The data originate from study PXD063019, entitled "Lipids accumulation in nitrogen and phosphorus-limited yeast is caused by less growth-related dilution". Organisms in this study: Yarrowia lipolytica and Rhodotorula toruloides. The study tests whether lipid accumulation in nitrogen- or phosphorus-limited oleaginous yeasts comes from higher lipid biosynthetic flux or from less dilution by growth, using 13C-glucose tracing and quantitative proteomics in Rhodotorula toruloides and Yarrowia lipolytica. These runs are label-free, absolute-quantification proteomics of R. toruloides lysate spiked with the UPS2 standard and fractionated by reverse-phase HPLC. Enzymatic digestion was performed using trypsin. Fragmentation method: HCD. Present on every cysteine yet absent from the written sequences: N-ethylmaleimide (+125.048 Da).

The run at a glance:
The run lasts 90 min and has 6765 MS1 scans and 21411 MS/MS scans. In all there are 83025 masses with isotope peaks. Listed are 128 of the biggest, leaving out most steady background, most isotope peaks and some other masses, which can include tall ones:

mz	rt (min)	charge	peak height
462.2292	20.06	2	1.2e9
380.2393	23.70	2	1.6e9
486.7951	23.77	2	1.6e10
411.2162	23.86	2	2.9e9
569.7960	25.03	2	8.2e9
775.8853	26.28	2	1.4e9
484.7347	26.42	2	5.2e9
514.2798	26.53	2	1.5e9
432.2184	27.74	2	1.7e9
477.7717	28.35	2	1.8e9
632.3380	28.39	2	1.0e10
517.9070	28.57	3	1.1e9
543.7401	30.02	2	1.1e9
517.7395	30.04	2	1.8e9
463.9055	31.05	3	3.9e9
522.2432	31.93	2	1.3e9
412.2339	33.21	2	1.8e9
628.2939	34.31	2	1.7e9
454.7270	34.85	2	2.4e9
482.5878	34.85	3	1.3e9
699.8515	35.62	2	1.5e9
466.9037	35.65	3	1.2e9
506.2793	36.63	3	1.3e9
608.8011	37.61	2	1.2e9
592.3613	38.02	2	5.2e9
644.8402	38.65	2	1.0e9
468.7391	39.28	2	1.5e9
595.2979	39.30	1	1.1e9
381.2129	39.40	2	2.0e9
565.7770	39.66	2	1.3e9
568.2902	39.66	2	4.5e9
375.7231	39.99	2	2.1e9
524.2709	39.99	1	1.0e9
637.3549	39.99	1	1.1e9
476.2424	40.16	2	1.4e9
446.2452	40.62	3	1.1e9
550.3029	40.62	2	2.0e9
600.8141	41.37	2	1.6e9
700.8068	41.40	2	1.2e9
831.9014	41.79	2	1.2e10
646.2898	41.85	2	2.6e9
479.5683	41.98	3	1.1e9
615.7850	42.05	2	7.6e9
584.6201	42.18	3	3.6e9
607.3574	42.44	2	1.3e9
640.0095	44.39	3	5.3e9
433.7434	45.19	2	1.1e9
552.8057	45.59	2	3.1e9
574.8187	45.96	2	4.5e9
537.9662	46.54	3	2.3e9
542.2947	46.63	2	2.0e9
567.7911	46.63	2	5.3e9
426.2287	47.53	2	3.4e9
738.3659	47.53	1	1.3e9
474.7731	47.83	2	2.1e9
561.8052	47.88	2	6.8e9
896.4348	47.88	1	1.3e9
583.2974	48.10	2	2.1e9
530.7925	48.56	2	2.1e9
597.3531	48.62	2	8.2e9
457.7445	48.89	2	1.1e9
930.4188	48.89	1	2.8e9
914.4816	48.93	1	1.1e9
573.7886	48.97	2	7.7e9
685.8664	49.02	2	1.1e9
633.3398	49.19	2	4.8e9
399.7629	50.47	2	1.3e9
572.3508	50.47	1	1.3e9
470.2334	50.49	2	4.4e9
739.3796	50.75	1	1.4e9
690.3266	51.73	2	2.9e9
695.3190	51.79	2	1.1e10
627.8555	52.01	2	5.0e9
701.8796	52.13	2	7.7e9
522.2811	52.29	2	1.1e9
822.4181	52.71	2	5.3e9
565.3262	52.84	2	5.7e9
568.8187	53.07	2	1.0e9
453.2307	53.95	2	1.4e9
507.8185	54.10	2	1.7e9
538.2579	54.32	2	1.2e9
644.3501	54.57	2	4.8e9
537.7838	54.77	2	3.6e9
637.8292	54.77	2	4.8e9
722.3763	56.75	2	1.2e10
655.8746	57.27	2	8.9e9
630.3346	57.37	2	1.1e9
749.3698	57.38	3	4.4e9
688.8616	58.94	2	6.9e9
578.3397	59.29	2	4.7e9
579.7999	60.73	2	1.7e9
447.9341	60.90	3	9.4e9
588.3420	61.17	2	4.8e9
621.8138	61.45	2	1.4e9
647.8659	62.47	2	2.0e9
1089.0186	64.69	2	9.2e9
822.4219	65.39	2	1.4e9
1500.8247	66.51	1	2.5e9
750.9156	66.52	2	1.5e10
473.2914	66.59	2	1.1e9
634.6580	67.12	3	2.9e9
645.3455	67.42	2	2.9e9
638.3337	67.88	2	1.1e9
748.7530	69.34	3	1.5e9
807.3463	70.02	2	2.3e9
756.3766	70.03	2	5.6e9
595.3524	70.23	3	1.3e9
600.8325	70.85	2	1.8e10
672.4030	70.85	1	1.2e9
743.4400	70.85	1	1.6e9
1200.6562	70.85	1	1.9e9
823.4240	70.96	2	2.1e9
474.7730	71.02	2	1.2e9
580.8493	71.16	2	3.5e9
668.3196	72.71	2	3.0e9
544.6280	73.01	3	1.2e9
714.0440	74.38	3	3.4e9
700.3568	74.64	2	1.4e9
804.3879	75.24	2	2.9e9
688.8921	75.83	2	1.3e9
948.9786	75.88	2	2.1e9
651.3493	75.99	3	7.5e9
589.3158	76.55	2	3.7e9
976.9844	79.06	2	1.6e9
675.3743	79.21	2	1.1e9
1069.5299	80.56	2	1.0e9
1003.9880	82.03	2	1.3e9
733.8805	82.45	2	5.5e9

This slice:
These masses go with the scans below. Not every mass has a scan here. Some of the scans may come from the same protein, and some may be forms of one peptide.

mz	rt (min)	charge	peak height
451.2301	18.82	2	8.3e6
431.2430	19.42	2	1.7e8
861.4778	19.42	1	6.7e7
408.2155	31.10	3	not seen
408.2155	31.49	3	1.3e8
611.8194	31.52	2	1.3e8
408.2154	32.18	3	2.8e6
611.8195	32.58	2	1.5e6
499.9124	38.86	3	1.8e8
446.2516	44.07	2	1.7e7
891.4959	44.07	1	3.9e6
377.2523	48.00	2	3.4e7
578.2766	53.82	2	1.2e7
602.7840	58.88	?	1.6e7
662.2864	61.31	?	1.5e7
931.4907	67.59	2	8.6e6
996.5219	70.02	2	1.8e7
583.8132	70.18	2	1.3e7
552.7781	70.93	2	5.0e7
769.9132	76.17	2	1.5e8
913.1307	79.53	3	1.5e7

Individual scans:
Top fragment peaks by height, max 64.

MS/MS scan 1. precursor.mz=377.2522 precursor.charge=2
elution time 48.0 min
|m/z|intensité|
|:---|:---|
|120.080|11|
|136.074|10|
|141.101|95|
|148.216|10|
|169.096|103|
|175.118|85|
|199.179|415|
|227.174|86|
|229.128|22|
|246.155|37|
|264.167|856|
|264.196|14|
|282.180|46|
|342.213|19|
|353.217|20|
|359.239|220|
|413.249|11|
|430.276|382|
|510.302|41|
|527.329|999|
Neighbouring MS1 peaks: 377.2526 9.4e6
Proposed peptides:
1) LLPALAR - high
From: Histidine biosynthesis trifunctional protein (AAT19DRAFT_11646, A0A2S9ZW91)
Identified fragments: {"y1": 175.118, "y2": 246.155, "y3": 359.239, "y4": 430.276, "y5": 527.329, "y5^2": 264.167, "b2": 227.174, "y2-NH3": 229.128, "y3-NH3": 342.213, "y4-NH3": 413.249, "y5-NH3": 510.302, "a2": 199.179, "PA-CO internal": 141.101, "PA internal": 169.096, "LPA internal": 282.180, "PALA internal": 353.217}

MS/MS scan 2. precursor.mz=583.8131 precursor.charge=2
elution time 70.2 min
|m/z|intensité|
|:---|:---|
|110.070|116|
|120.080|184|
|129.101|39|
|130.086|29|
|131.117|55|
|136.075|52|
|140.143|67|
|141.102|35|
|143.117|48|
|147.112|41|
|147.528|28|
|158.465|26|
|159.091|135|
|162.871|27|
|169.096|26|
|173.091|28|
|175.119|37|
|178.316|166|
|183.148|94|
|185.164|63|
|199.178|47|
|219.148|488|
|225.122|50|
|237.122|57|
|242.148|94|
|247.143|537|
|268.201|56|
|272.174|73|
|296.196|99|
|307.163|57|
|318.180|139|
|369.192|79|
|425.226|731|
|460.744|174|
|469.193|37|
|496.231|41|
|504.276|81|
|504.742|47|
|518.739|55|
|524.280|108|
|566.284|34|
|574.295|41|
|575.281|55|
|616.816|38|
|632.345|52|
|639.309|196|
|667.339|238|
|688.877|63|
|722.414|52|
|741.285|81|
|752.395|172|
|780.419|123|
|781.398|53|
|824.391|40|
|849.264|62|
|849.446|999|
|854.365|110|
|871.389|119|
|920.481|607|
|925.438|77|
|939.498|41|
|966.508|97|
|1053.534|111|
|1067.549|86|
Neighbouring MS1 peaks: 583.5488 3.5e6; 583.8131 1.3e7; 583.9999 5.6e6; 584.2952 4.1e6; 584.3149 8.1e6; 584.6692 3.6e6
Proposed peptides:
1) VFAPLDTFTR - high
From: glycine dehydrogenase (aminomethyl-transferring) (AAT19DRAFT_10205, A0A2T0A010)
Identified fragments: {"y1": 175.119, "y4": 524.280, "y5": 639.309, "y6": 752.395, "y7": 849.446, "y7^2": 425.226, "y8": 920.481, "y8^2": 460.744, "y9": 1067.549, "b2": 247.143, "b3": 318.180, "a2": 219.148, "AP-CO internal": 141.102, "AP internal": 169.096, "immonium F": 120.080}

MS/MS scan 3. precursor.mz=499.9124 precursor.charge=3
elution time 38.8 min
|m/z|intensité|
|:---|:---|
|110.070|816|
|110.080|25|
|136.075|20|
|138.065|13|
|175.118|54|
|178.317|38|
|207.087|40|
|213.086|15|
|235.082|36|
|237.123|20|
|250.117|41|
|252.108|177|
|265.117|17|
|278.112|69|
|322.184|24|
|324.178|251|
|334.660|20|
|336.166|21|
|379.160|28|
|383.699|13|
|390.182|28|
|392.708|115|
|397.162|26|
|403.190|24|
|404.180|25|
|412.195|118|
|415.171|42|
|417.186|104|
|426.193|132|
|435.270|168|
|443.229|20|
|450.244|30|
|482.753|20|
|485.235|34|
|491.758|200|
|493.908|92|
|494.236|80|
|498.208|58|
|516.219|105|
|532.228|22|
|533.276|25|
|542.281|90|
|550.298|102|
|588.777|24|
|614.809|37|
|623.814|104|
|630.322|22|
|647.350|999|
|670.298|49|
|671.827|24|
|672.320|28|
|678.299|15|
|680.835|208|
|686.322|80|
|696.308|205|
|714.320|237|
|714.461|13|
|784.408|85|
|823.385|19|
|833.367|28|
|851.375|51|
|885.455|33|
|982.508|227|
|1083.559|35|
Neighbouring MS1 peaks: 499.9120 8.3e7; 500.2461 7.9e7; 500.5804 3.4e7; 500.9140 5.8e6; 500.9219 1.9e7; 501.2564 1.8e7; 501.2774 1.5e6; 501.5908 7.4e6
Proposed peptides:
1) HNYTPTHPDLFR - high
From: BY PROTMAP: gi|472583525|gb|EMS21158.1| galactose-proton symport [Rhodosporidium toruloides NP11] gi|647396887|emb|CDR39548.1| RHTO0S04e06304g1_1 [Rhodosporidium toruloides] (FGENESH: predicted gene_1.263, A0A0K3C6X8)
Identified fragments: {"y1": 175.118, "y2": 322.184, "y3": 435.270, "y4": 550.298, "y5": 647.350, "y5^2": 324.178, "y6": 784.408, "y6^2": 392.708, "y7": 885.455, "y7^2": 443.229, "y8": 982.508, "y8^2": 491.758, "y9": 1083.559, "y9^2": 542.281, "y10^2": 623.814, "y11^2": 680.835, "b2": 252.108, "b3": 415.171, "b4": 516.219, "b6": 714.320, "b7": 851.375, "b7^2": 426.193, "b9^2": 532.228, "b10^2": 588.777, "y4-NH3": 533.276, "y5-NH3": 630.322, "y6-H2O^2": 383.699, "y8-H2O^2": 482.753, "y10-H2O^2": 614.809, "y11-H2O^2": 671.827, "y11-NH3^2": 672.320, "b2-NH3": 235.082, "b3-H2O": 397.162, "b4-H2O": 498.208, "b6-H2O": 696.308, "b7-H2O": 833.367, "b7-H2O^2": 417.186, "a6": 686.322, "a7": 823.385, "precursor-H2O^3": 493.908, "precursor-NH3^3": 494.236, "PD internal": 213.086, "YT-CO internal": 237.123, "NY-CO internal": 250.117, "YT internal": 265.117, "NY internal": 278.112, "PTH internal": 336.166, "NYT internal": 379.160, "immonium H": 110.070, "immonium Y": 136.075}

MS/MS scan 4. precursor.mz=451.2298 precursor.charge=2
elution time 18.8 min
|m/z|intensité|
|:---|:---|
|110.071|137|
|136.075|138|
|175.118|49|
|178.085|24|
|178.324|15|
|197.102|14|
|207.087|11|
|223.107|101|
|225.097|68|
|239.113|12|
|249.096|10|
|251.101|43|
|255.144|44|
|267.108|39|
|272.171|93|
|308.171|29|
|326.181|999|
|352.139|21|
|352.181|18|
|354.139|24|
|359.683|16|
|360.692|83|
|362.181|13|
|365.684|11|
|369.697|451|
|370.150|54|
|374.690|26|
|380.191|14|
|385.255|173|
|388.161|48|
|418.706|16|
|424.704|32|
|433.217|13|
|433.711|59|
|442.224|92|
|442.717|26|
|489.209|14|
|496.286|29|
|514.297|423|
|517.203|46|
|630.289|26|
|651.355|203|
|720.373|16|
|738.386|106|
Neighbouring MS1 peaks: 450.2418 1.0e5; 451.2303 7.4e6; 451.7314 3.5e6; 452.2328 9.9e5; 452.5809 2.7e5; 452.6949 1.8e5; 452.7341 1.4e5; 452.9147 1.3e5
Proposed peptides:
1) YSHELPR - high
From: Large ribosomal subunit protein uL18 C-terminal eukaryotes domain-containing protein (AAT19DRAFT_13610, A0A2T0AC36)
Identified fragments: {"y1": 175.118, "y2": 272.171, "y3": 385.255, "y4": 514.297, "y5": 651.355, "y5^2": 326.181, "y6": 738.386, "y6^2": 369.697, "b2": 251.101, "b3": 388.161, "b4": 517.203, "b5": 630.289, "y2-NH3": 255.144, "y4-H2O": 496.286, "y6-H2O": 720.373, "y6-H2O^2": 360.692, "b3-H2O": 370.150, "a2": 223.107, "a4": 489.209, "precursor-H2O^2": 442.224, "precursor-NH3^2": 442.717, "SH-CO internal": 197.102, "SH-H2O internal": 207.087, "SH internal": 225.097, "HE-CO internal": 239.113, "HE-H2O internal": 249.096, "HE internal": 267.108, "SHE internal": 354.139, "HEL-H2O internal": 362.181, "HEL internal": 380.191, "immonium H": 110.071, "immonium Y": 136.075}

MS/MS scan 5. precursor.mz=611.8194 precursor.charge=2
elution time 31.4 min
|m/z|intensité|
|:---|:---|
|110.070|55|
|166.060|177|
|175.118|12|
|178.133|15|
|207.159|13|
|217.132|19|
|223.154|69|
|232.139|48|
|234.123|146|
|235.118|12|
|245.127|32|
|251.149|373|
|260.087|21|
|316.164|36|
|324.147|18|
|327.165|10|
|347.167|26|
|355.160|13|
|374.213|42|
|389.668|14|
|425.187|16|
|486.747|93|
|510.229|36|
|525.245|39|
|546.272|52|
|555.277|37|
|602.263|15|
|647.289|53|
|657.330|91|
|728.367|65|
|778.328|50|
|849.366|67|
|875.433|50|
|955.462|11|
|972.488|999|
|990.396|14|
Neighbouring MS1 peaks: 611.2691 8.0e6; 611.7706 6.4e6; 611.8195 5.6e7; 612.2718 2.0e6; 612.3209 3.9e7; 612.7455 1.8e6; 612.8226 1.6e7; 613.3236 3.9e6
Proposed peptides:
1) IHPFAPADQAR - high
From: glycine dehydrogenase (aminomethyl-transferring) (AAT19DRAFT_10205, A0A2T0A010)
Identified fragments: {"y1": 175.118, "y3": 374.213, "y6": 657.330, "y7": 728.367, "y8": 875.433, "y9": 972.488, "y9^2": 486.747, "y10^2": 555.277, "b2": 251.149, "y9-NH3": 955.462, "y10-H2O^2": 546.272, "a2": 223.154, "PF-CO internal": 217.132, "HP internal": 235.118, "PF internal": 245.127, "PFA internal": 316.164, "APAD internal": 355.160, "immonium H": 110.070}

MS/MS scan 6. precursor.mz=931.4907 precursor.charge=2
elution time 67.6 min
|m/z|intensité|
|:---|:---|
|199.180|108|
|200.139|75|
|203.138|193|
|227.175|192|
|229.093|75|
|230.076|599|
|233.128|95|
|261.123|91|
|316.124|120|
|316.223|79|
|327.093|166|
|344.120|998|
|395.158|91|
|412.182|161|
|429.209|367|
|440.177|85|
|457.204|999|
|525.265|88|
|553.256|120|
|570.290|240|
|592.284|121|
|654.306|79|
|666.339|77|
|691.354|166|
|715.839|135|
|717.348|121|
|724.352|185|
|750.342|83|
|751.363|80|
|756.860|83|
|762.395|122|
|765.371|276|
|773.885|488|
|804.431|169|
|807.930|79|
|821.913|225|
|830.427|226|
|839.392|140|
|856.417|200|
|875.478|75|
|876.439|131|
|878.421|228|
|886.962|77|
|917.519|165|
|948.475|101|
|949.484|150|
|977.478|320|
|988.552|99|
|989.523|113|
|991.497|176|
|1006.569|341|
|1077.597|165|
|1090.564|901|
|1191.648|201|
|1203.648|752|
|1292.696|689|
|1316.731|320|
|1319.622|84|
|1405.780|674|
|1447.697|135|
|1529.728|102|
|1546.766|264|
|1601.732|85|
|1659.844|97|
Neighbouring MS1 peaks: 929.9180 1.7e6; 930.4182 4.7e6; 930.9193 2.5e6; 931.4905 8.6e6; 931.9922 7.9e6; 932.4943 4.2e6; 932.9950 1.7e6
Proposed peptides:
1) DNNIITNAPHTQQVLLA - high
From: glycine dehydrogenase (aminomethyl-transferring) (AAT19DRAFT_10205, A0A2T0A010)
Identified fragments: {"y2": 203.138, "y3": 316.223, "y9": 1006.569, "y10": 1077.597, "y11": 1191.648, "y12": 1292.696, "y13": 1405.780, "b2": 230.076, "b3": 344.120, "b4": 457.204, "b5": 570.290, "b8": 856.417, "b12": 1319.622, "b13": 1447.697, "b13^2": 724.352, "b14": 1546.766, "b14^2": 773.885, "b15": 1659.844, "b15^2": 830.427, "b16^2": 886.962, "y9-H2O": 988.552, "b3-NH3": 327.093, "b4-NH3": 440.177, "b6-NH3": 654.306, "b8-NH3": 839.392, "b13-NH3^2": 715.839, "b14-NH3": 1529.728, "b14-NH3^2": 765.371, "b15-NH3^2": 821.913, "a3": 316.124, "a4": 429.209, "II-CO internal": 199.180, "II internal": 227.175, "NN internal": 229.093, "PHTQQ internal": 592.284, "PHTQQV internal": 691.354}

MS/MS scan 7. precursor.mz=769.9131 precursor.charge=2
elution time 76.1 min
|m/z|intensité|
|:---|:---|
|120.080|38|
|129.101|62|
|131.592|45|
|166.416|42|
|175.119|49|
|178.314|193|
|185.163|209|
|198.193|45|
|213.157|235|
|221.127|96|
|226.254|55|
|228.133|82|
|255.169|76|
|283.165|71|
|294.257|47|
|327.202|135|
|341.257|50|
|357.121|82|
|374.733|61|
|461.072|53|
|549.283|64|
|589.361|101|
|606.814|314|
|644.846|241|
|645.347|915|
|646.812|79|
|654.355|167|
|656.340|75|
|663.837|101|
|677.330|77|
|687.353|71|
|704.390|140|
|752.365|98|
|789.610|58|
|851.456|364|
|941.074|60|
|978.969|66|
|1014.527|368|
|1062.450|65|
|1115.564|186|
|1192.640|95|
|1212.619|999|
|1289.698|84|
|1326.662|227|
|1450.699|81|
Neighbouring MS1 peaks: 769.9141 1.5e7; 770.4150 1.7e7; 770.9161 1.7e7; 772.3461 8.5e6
Proposed peptides:
1) VLNPTYFDSLTIR - high
From: glycine dehydrogenase (aminomethyl-transferring) (AAT19DRAFT_10205, A0A2T0A010)
Identified fragments: {"y1": 175.119, "y5": 589.361, "y6": 704.390, "y7": 851.456, "y8": 1014.527, "y9": 1115.564, "y10": 1212.619, "y10^2": 606.814, "y11": 1326.662, "y11^2": 663.837, "b2": 213.157, "b3": 327.202, "y6-NH3": 687.353, "y9-H2O^2": 549.283, "a2": 185.163, "LN internal": 228.133, "immonium F": 120.080}

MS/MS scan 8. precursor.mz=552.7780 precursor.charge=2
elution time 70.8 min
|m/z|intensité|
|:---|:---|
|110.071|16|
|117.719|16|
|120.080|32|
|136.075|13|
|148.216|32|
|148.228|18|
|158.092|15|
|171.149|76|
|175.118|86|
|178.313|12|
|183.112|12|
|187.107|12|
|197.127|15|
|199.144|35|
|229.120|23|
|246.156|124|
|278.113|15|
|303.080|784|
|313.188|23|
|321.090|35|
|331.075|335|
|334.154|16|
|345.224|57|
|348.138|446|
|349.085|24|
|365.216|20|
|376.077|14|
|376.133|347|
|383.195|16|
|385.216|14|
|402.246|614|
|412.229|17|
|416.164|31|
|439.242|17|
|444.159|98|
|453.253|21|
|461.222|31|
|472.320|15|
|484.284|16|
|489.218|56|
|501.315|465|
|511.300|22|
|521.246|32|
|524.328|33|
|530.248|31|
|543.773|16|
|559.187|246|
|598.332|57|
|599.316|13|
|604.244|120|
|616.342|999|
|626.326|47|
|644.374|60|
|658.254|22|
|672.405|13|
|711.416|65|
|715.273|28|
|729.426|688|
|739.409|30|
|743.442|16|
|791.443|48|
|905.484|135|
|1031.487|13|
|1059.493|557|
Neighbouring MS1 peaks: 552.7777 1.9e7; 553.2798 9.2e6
Proposed peptides:
1) CFLDVGVAR - high
From: Large ribosomal subunit protein uL18 C-terminal eukaryotes domain-containing protein (AAT19DRAFT_13610, A0A2T0AC36)
Identified fragments: {"y1": 175.118, "y2": 246.156, "y3": 345.224, "y4": 402.246, "y5": 501.315, "y6": 616.342, "y7": 729.426, "y7^2": 365.216, "b2": 376.133, "b3": 489.218, "b4": 604.244, "y1-NH3": 158.092, "y4-NH3": 385.216, "y5-NH3": 484.284, "y6-H2O": 598.332, "y6-NH3": 599.316, "y7-H2O": 711.416, "a2": 348.138, "a3": 461.222, "precursor-H2O^2": 543.773, "LD internal": 229.120, "immonium F": 120.080}

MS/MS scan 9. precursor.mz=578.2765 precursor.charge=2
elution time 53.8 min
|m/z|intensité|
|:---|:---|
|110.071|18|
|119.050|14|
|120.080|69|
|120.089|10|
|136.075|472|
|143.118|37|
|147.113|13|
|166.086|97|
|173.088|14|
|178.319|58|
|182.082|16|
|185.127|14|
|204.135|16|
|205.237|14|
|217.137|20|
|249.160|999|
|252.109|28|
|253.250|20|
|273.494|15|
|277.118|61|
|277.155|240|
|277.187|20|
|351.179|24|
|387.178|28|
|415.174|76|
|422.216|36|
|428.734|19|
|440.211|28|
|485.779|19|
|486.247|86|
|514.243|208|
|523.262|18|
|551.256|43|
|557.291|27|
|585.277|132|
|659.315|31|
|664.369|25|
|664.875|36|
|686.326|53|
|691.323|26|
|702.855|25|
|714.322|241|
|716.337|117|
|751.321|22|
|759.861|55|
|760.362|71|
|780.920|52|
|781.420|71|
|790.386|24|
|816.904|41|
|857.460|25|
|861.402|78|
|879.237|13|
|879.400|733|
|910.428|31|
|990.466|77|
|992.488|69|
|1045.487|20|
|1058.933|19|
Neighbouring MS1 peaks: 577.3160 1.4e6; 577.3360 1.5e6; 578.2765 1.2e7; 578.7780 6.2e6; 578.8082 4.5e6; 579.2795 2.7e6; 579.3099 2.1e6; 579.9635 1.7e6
Proposed peptides:
1) YIYGGHVAEF - high
From: Large ribosomal subunit protein uL18 C-terminal eukaryotes domain-containing protein (AAT19DRAFT_13610, A0A2T0AC36)
Identified fragments: {"y1": 166.086, "y6": 659.315, "y7": 716.337, "y8": 879.400, "y9": 992.488, "b2": 277.155, "b6": 691.323, "b7": 790.386, "b9": 990.466, "y2-H2O": 277.118, "a2": 249.160, "GGH internal": 252.109, "GGHV internal": 351.179, "YGGH internal": 415.174, "immonium H": 110.071, "immonium F": 120.080, "immonium Y": 136.075}

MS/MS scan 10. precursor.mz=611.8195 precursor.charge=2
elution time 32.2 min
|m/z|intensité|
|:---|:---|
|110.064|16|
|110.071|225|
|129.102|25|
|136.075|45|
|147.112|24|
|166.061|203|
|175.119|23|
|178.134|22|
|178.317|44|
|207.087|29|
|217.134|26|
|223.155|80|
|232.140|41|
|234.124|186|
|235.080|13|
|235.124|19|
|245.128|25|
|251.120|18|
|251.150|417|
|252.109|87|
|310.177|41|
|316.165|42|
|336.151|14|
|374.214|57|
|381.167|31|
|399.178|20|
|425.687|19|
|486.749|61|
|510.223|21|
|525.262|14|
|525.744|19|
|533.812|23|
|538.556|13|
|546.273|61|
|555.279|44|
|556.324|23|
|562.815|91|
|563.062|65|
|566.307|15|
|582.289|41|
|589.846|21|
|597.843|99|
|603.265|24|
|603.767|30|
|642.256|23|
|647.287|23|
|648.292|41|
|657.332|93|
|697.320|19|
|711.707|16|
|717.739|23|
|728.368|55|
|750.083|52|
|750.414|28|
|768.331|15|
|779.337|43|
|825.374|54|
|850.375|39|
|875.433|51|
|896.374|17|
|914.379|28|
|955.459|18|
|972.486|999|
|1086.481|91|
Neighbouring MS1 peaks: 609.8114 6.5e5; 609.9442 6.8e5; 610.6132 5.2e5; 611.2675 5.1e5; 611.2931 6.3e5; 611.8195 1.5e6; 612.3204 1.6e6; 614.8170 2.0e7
The same precursor as scan 5. Shared peaks include scan 5's y1, y3, y6, y7, y8, y9, y9^2 and y10^2.
Proposed peptides:
1) IHPFAPADQAR - high
From: glycine dehydrogenase (aminomethyl-transferring) (AAT19DRAFT_10205, A0A2T0A010)
Identified fragments: {"y1": 175.119, "y3": 374.214, "y6": 657.332, "y7": 728.368, "y8": 875.433, "y9": 972.486, "y9^2": 486.749, "y10^2": 555.279, "b2": 251.150, "b5": 566.307, "y9-NH3": 955.459, "y10-H2O^2": 546.273, "a2": 223.155, "PF-CO internal": 217.134, "PF internal": 245.128, "PFA internal": 316.165, "immonium H": 110.071}

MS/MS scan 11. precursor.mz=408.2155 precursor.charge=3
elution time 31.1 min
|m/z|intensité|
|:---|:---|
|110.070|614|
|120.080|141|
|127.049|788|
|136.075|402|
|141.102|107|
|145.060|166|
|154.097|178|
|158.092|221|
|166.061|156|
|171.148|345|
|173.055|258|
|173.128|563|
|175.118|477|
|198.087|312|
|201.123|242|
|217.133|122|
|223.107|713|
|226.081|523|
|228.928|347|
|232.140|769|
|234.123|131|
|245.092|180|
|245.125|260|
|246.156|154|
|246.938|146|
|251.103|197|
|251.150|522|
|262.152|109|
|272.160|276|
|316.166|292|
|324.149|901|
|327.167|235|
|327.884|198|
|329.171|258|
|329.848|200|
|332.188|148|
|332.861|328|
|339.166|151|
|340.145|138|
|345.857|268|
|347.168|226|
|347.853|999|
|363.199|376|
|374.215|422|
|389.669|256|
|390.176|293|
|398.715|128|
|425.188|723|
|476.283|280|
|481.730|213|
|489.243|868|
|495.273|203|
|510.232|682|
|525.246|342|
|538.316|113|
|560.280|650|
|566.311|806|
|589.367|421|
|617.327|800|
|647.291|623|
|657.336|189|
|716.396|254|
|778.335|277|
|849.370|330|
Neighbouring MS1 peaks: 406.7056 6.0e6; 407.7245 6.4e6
Same neutral mass as scan 10, at another charge. The peaks in common include that scan's b2, b5, y1, y3 and y6.
Proposed peptides:
1) IHPFAPADQAR - high
From: glycine dehydrogenase (aminomethyl-transferring) (AAT19DRAFT_10205, A0A2T0A010)
Identified fragments: {"y1": 175.118, "y2": 246.156, "y3": 374.215, "y4": 489.243, "y4^2": 245.125, "y5": 560.280, "y6": 657.336, "y6^2": 329.171, "b2": 251.150, "b4": 495.273, "b5": 566.311, "b6^2": 332.188, "y1-NH3": 158.092, "b7-H2O": 716.396, "a5": 538.316, "PFA internal": 316.166, "immonium H": 110.070, "immonium F": 120.080}
Probably mixed in: GDSLAMHYDGR, 3+, precursor 407.85. Ions: b2 173.055, y2 232.140, y3 347.168, y4 510.232, y5 647.291, y6 778.335, y7 849.370

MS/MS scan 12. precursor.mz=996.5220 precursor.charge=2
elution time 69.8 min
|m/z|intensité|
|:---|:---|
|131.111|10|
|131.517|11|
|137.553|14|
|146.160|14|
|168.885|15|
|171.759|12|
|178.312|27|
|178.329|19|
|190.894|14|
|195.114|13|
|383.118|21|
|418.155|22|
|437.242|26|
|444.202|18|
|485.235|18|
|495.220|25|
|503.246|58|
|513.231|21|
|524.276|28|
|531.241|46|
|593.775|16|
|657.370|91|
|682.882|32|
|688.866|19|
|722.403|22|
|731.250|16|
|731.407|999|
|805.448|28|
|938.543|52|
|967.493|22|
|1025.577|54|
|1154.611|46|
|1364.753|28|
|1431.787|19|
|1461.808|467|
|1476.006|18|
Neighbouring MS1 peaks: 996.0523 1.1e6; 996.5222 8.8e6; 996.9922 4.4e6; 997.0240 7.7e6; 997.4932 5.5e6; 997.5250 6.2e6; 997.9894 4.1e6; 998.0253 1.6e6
Proposed peptides:
1) SSGEGIPPIESPAIPSNLAR - fairly high
From: glycine dehydrogenase (aminomethyl-transferring) (AAT19DRAFT_10205, A0A2T0A010)
Identified fragments: {"y6": 657.370, "y9": 938.543, "y10": 1025.577, "y11": 1154.611, "y13": 1364.753, "y13^2": 682.882, "y14": 1461.808, "y14^2": 731.407, "b5": 418.155, "b6": 531.241, "y14-H2O^2": 722.403, "b6-H2O": 513.231, "a6": 503.246, "PP internal": 195.114, "PPIE internal": 437.242, "PPIES internal": 524.276}

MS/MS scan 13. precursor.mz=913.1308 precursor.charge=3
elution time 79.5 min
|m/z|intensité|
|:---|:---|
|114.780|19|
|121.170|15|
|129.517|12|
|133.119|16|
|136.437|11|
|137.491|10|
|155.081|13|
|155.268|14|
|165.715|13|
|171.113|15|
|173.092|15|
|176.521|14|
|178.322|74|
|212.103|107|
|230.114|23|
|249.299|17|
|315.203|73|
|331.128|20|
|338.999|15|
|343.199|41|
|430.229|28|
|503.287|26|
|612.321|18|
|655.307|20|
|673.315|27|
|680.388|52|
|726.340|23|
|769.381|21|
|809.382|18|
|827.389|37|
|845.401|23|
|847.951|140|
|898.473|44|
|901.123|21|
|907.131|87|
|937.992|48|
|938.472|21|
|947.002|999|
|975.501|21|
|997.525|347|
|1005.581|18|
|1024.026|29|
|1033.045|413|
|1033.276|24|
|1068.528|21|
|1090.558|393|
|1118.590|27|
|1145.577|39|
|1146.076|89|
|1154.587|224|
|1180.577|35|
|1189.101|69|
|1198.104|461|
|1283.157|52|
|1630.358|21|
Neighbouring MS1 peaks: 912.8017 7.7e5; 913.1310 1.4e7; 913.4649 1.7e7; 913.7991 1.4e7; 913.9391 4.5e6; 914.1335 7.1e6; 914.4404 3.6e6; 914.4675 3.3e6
Proposed peptides:
1) ATGLSQDATPTPTSSVFAPLDTFTRR - high
From: glycine dehydrogenase (aminomethyl-transferring) (AAT19DRAFT_10205, A0A2T0A010)
Identified fragments: {"y5": 680.388, "y15^2": 847.951, "y16^2": 898.473, "y17^2": 947.002, "y18^2": 997.525, "y19^2": 1033.045, "y20^2": 1090.558, "y21^2": 1154.587, "y22^2": 1198.104, "y24^2": 1283.157, "b2": 173.092, "b3": 230.114, "b4": 343.199, "b5": 430.229, "b7": 673.315, "b9": 845.401, "y17-H2O^2": 937.992, "y21-H2O^2": 1145.577, "y21-NH3^2": 1146.076, "y22-H2O^2": 1189.101, "b2-H2O": 155.081, "b3-H2O": 212.103, "b7-H2O": 655.307, "b8-H2O": 726.340, "b9-H2O": 827.389, "a4": 315.203, "precursor-H2O^3": 907.131, "GL internal": 171.113, "SQD internal": 331.128}

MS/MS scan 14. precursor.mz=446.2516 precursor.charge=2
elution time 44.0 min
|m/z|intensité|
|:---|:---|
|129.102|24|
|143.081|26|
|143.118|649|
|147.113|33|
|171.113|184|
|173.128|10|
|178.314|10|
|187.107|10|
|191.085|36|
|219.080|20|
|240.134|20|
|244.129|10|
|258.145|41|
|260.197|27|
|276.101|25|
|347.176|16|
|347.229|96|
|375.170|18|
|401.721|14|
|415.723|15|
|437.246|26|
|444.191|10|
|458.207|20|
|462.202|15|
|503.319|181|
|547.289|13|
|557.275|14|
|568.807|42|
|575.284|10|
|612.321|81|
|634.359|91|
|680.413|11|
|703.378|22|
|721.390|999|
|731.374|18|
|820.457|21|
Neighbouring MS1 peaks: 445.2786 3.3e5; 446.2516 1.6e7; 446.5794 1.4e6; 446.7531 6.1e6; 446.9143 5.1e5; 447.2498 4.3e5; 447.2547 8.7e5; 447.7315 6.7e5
Proposed peptides:
1) AVSMGVSLK - high
From: Histidine biosynthesis trifunctional protein (AAT19DRAFT_11646, A0A2S9ZW91)
Identified fragments: {"y1": 147.113, "y2": 260.197, "y3": 347.229, "y5": 503.319, "y6": 634.359, "y7": 721.390, "y8": 820.457, "b2": 171.113, "b3": 258.145, "y1-H2O": 129.102, "y7-H2O": 703.378, "b3-H2O": 240.134, "a2": 143.118, "precursor-H2O^2": 437.246, "VS internal": 187.107, "SM-CO internal": 191.085, "SM internal": 219.080, "GVS internal": 244.129, "SMG internal": 276.101, "VSMG internal": 375.170}

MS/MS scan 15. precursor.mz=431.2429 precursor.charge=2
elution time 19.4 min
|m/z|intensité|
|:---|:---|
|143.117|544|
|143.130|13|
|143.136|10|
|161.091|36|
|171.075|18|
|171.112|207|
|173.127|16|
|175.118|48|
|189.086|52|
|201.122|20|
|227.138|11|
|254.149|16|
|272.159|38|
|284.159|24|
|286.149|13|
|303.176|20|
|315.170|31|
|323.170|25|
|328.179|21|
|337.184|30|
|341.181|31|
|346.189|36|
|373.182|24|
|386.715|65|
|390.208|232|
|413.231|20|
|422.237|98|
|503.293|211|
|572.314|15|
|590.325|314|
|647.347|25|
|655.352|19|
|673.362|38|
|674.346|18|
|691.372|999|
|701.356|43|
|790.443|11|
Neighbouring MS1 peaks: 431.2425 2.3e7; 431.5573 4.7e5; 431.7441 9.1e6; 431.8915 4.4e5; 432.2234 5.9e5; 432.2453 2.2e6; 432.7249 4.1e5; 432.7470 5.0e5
Proposed peptides:
1) AVTSISQR - high
From: FGENESH: predicted gene_6.423 protein (FGENESH: predicted gene_6.423, A0A0K3CGG8)
Identified fragments: {"y1": 175.118, "y2": 303.176, "y3": 390.208, "y4": 503.293, "y5": 590.325, "y6": 691.372, "y6^2": 346.189, "y7": 790.443, "b2": 171.112, "b3": 272.159, "y2-NH3": 286.149, "y3-NH3": 373.182, "y5-H2O": 572.314, "y6-H2O": 673.362, "y6-NH3": 674.346, "y6-H2O^2": 337.184, "y7-H2O^2": 386.715, "b3-H2O": 254.149, "b4-H2O": 341.181, "a2": 143.117, "precursor-H2O^2": 422.237, "TS-CO internal": 161.091, "TS-H2O internal": 171.075, "VT-CO internal": 173.127, "TS internal": 189.086, "VT internal": 201.122}

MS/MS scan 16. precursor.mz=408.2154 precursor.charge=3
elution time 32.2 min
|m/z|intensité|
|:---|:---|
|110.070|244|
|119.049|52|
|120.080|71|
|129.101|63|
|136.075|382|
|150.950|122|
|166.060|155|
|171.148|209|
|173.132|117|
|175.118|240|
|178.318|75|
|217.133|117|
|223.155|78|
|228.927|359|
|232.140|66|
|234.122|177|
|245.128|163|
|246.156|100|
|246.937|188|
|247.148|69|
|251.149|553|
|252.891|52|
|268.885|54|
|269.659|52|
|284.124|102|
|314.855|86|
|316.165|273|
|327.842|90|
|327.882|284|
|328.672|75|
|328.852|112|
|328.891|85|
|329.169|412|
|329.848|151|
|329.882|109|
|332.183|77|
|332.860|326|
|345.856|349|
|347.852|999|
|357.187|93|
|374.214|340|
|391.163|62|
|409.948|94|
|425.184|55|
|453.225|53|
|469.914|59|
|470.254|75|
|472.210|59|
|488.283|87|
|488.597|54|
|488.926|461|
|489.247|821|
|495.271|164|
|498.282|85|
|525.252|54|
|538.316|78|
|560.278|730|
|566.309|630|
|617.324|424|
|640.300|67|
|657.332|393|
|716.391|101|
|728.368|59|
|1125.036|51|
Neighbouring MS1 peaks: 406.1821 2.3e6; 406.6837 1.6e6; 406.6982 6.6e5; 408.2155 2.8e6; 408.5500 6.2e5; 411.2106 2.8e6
Same neutral mass as scan 10, at another charge and at about the same time. Shared peaks include scan 10's b2, b5, y1, y3, y6 and y7.
Proposed peptides:
1) IHPFAPADQAR - high
From: glycine dehydrogenase (aminomethyl-transferring) (AAT19DRAFT_10205, A0A2T0A010)
Identified fragments: {"y1": 175.118, "y2": 246.156, "y3": 374.214, "y5": 560.278, "y6": 657.332, "y6^2": 329.169, "y7": 728.368, "b2": 251.149, "b4": 495.271, "b5": 566.309, "b6^2": 332.183, "y3-NH3": 357.187, "y4-NH3": 472.210, "y6-NH3": 640.300, "b7-H2O": 716.391, "a2": 223.155, "a5": 538.316, "PF-CO internal": 217.133, "PF internal": 245.128, "PAD internal": 284.124, "PFA internal": 316.165, "HPFA internal": 453.225, "immonium H": 110.070, "immonium F": 120.080}

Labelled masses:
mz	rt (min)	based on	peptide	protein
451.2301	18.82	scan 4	YSHELPR	Large ribosomal subunit protein uL18 C-terminal eukaryotes domain-containing protein (A0A2T0AC36)
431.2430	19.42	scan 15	AVTSISQR	FGENESH: predicted gene_6.423 protein (A0A0K3CGG8)
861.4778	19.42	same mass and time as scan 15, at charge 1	AVTSISQR	FGENESH: predicted gene_6.423 protein (A0A0K3CGG8)
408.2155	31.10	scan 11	IHPFAPADQAR	glycine dehydrogenase (aminomethyl-transferring) (A0A2T0A010)
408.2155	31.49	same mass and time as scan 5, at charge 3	IHPFAPADQAR	glycine dehydrogenase (aminomethyl-transferring) (A0A2T0A010)
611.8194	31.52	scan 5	IHPFAPADQAR	glycine dehydrogenase (aminomethyl-transferring) (A0A2T0A010)
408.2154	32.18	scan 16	IHPFAPADQAR	glycine dehydrogenase (aminomethyl-transferring) (A0A2T0A010)
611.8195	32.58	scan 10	IHPFAPADQAR	glycine dehydrogenase (aminomethyl-transferring) (A0A2T0A010)
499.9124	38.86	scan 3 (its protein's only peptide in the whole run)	HNYTPTHPDLFR	BY PROTMAP: gi|472583525|gb|EMS21158.1| galactose-proton symport [Rhodosporidium toruloides NP11] gi|647396887|emb|CDR39548.1| RHTO0S04e06304g1_1 [Rhodosporidium toruloides] (A0A0K3C6X8) (rests on one peptide)
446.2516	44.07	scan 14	AVSMGVSLK	Histidine biosynthesis trifunctional protein (A0A2S9ZW91)
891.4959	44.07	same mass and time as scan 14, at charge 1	AVSMGVSLK	Histidine biosynthesis trifunctional protein (A0A2S9ZW91)
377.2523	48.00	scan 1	LLPALAR	Histidine biosynthesis trifunctional protein (A0A2S9ZW91)
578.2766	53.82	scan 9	YIYGGHVAEF	Large ribosomal subunit protein uL18 C-terminal eukaryotes domain-containing protein (A0A2T0AC36)
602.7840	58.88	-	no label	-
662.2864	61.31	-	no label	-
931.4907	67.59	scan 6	DNNIITNAPHTQQVLLA	glycine dehydrogenase (aminomethyl-transferring) (A0A2T0A010)
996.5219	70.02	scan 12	SSGEGIPPIESPAIPSNLAR	glycine dehydrogenase (aminomethyl-transferring) (A0A2T0A010)
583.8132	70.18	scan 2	VFAPLDTFTR	glycine dehydrogenase (aminomethyl-transferring) (A0A2T0A010)
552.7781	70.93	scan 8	CFLDVGVAR	Large ribosomal subunit protein uL18 C-terminal eukaryotes domain-containing protein (A0A2T0AC36)
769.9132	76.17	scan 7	VLNPTYFDSLTIR	glycine dehydrogenase (aminomethyl-transferring) (A0A2T0A010)
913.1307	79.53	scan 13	ATGLSQDATPTPTSSVFAPLDTFTRR	glycine dehydrogenase (aminomethyl-transferring) (A0A2T0A010)

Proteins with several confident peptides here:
- Scans 1 and 14: 2 peptides of Histidine biosynthesis trifunctional protein (AAT19DRAFT_11646, A0A2S9ZW91). These scans cover residues 23-29 and 364-372 of its 878 residues.
- Scans 2, 5, 6, 7, 10, 11, 12, 13 and 16: 6 peptides of glycine dehydrogenase (aminomethyl-transferring) (AAT19DRAFT_10205, A0A2T0A010). These scans cover residues 42-67, 445-457, 548-567, 631-641 and 990-1006 of its 1061 residues.
- Scans 4, 8 and 9: 3 peptides of Large ribosomal subunit protein uL18 C-terminal eukaryotes domain-containing protein (AAT19DRAFT_13610, A0A2T0AC36). These scans cover residues 99-105, 164-172 and 218-227 of its 317 residues.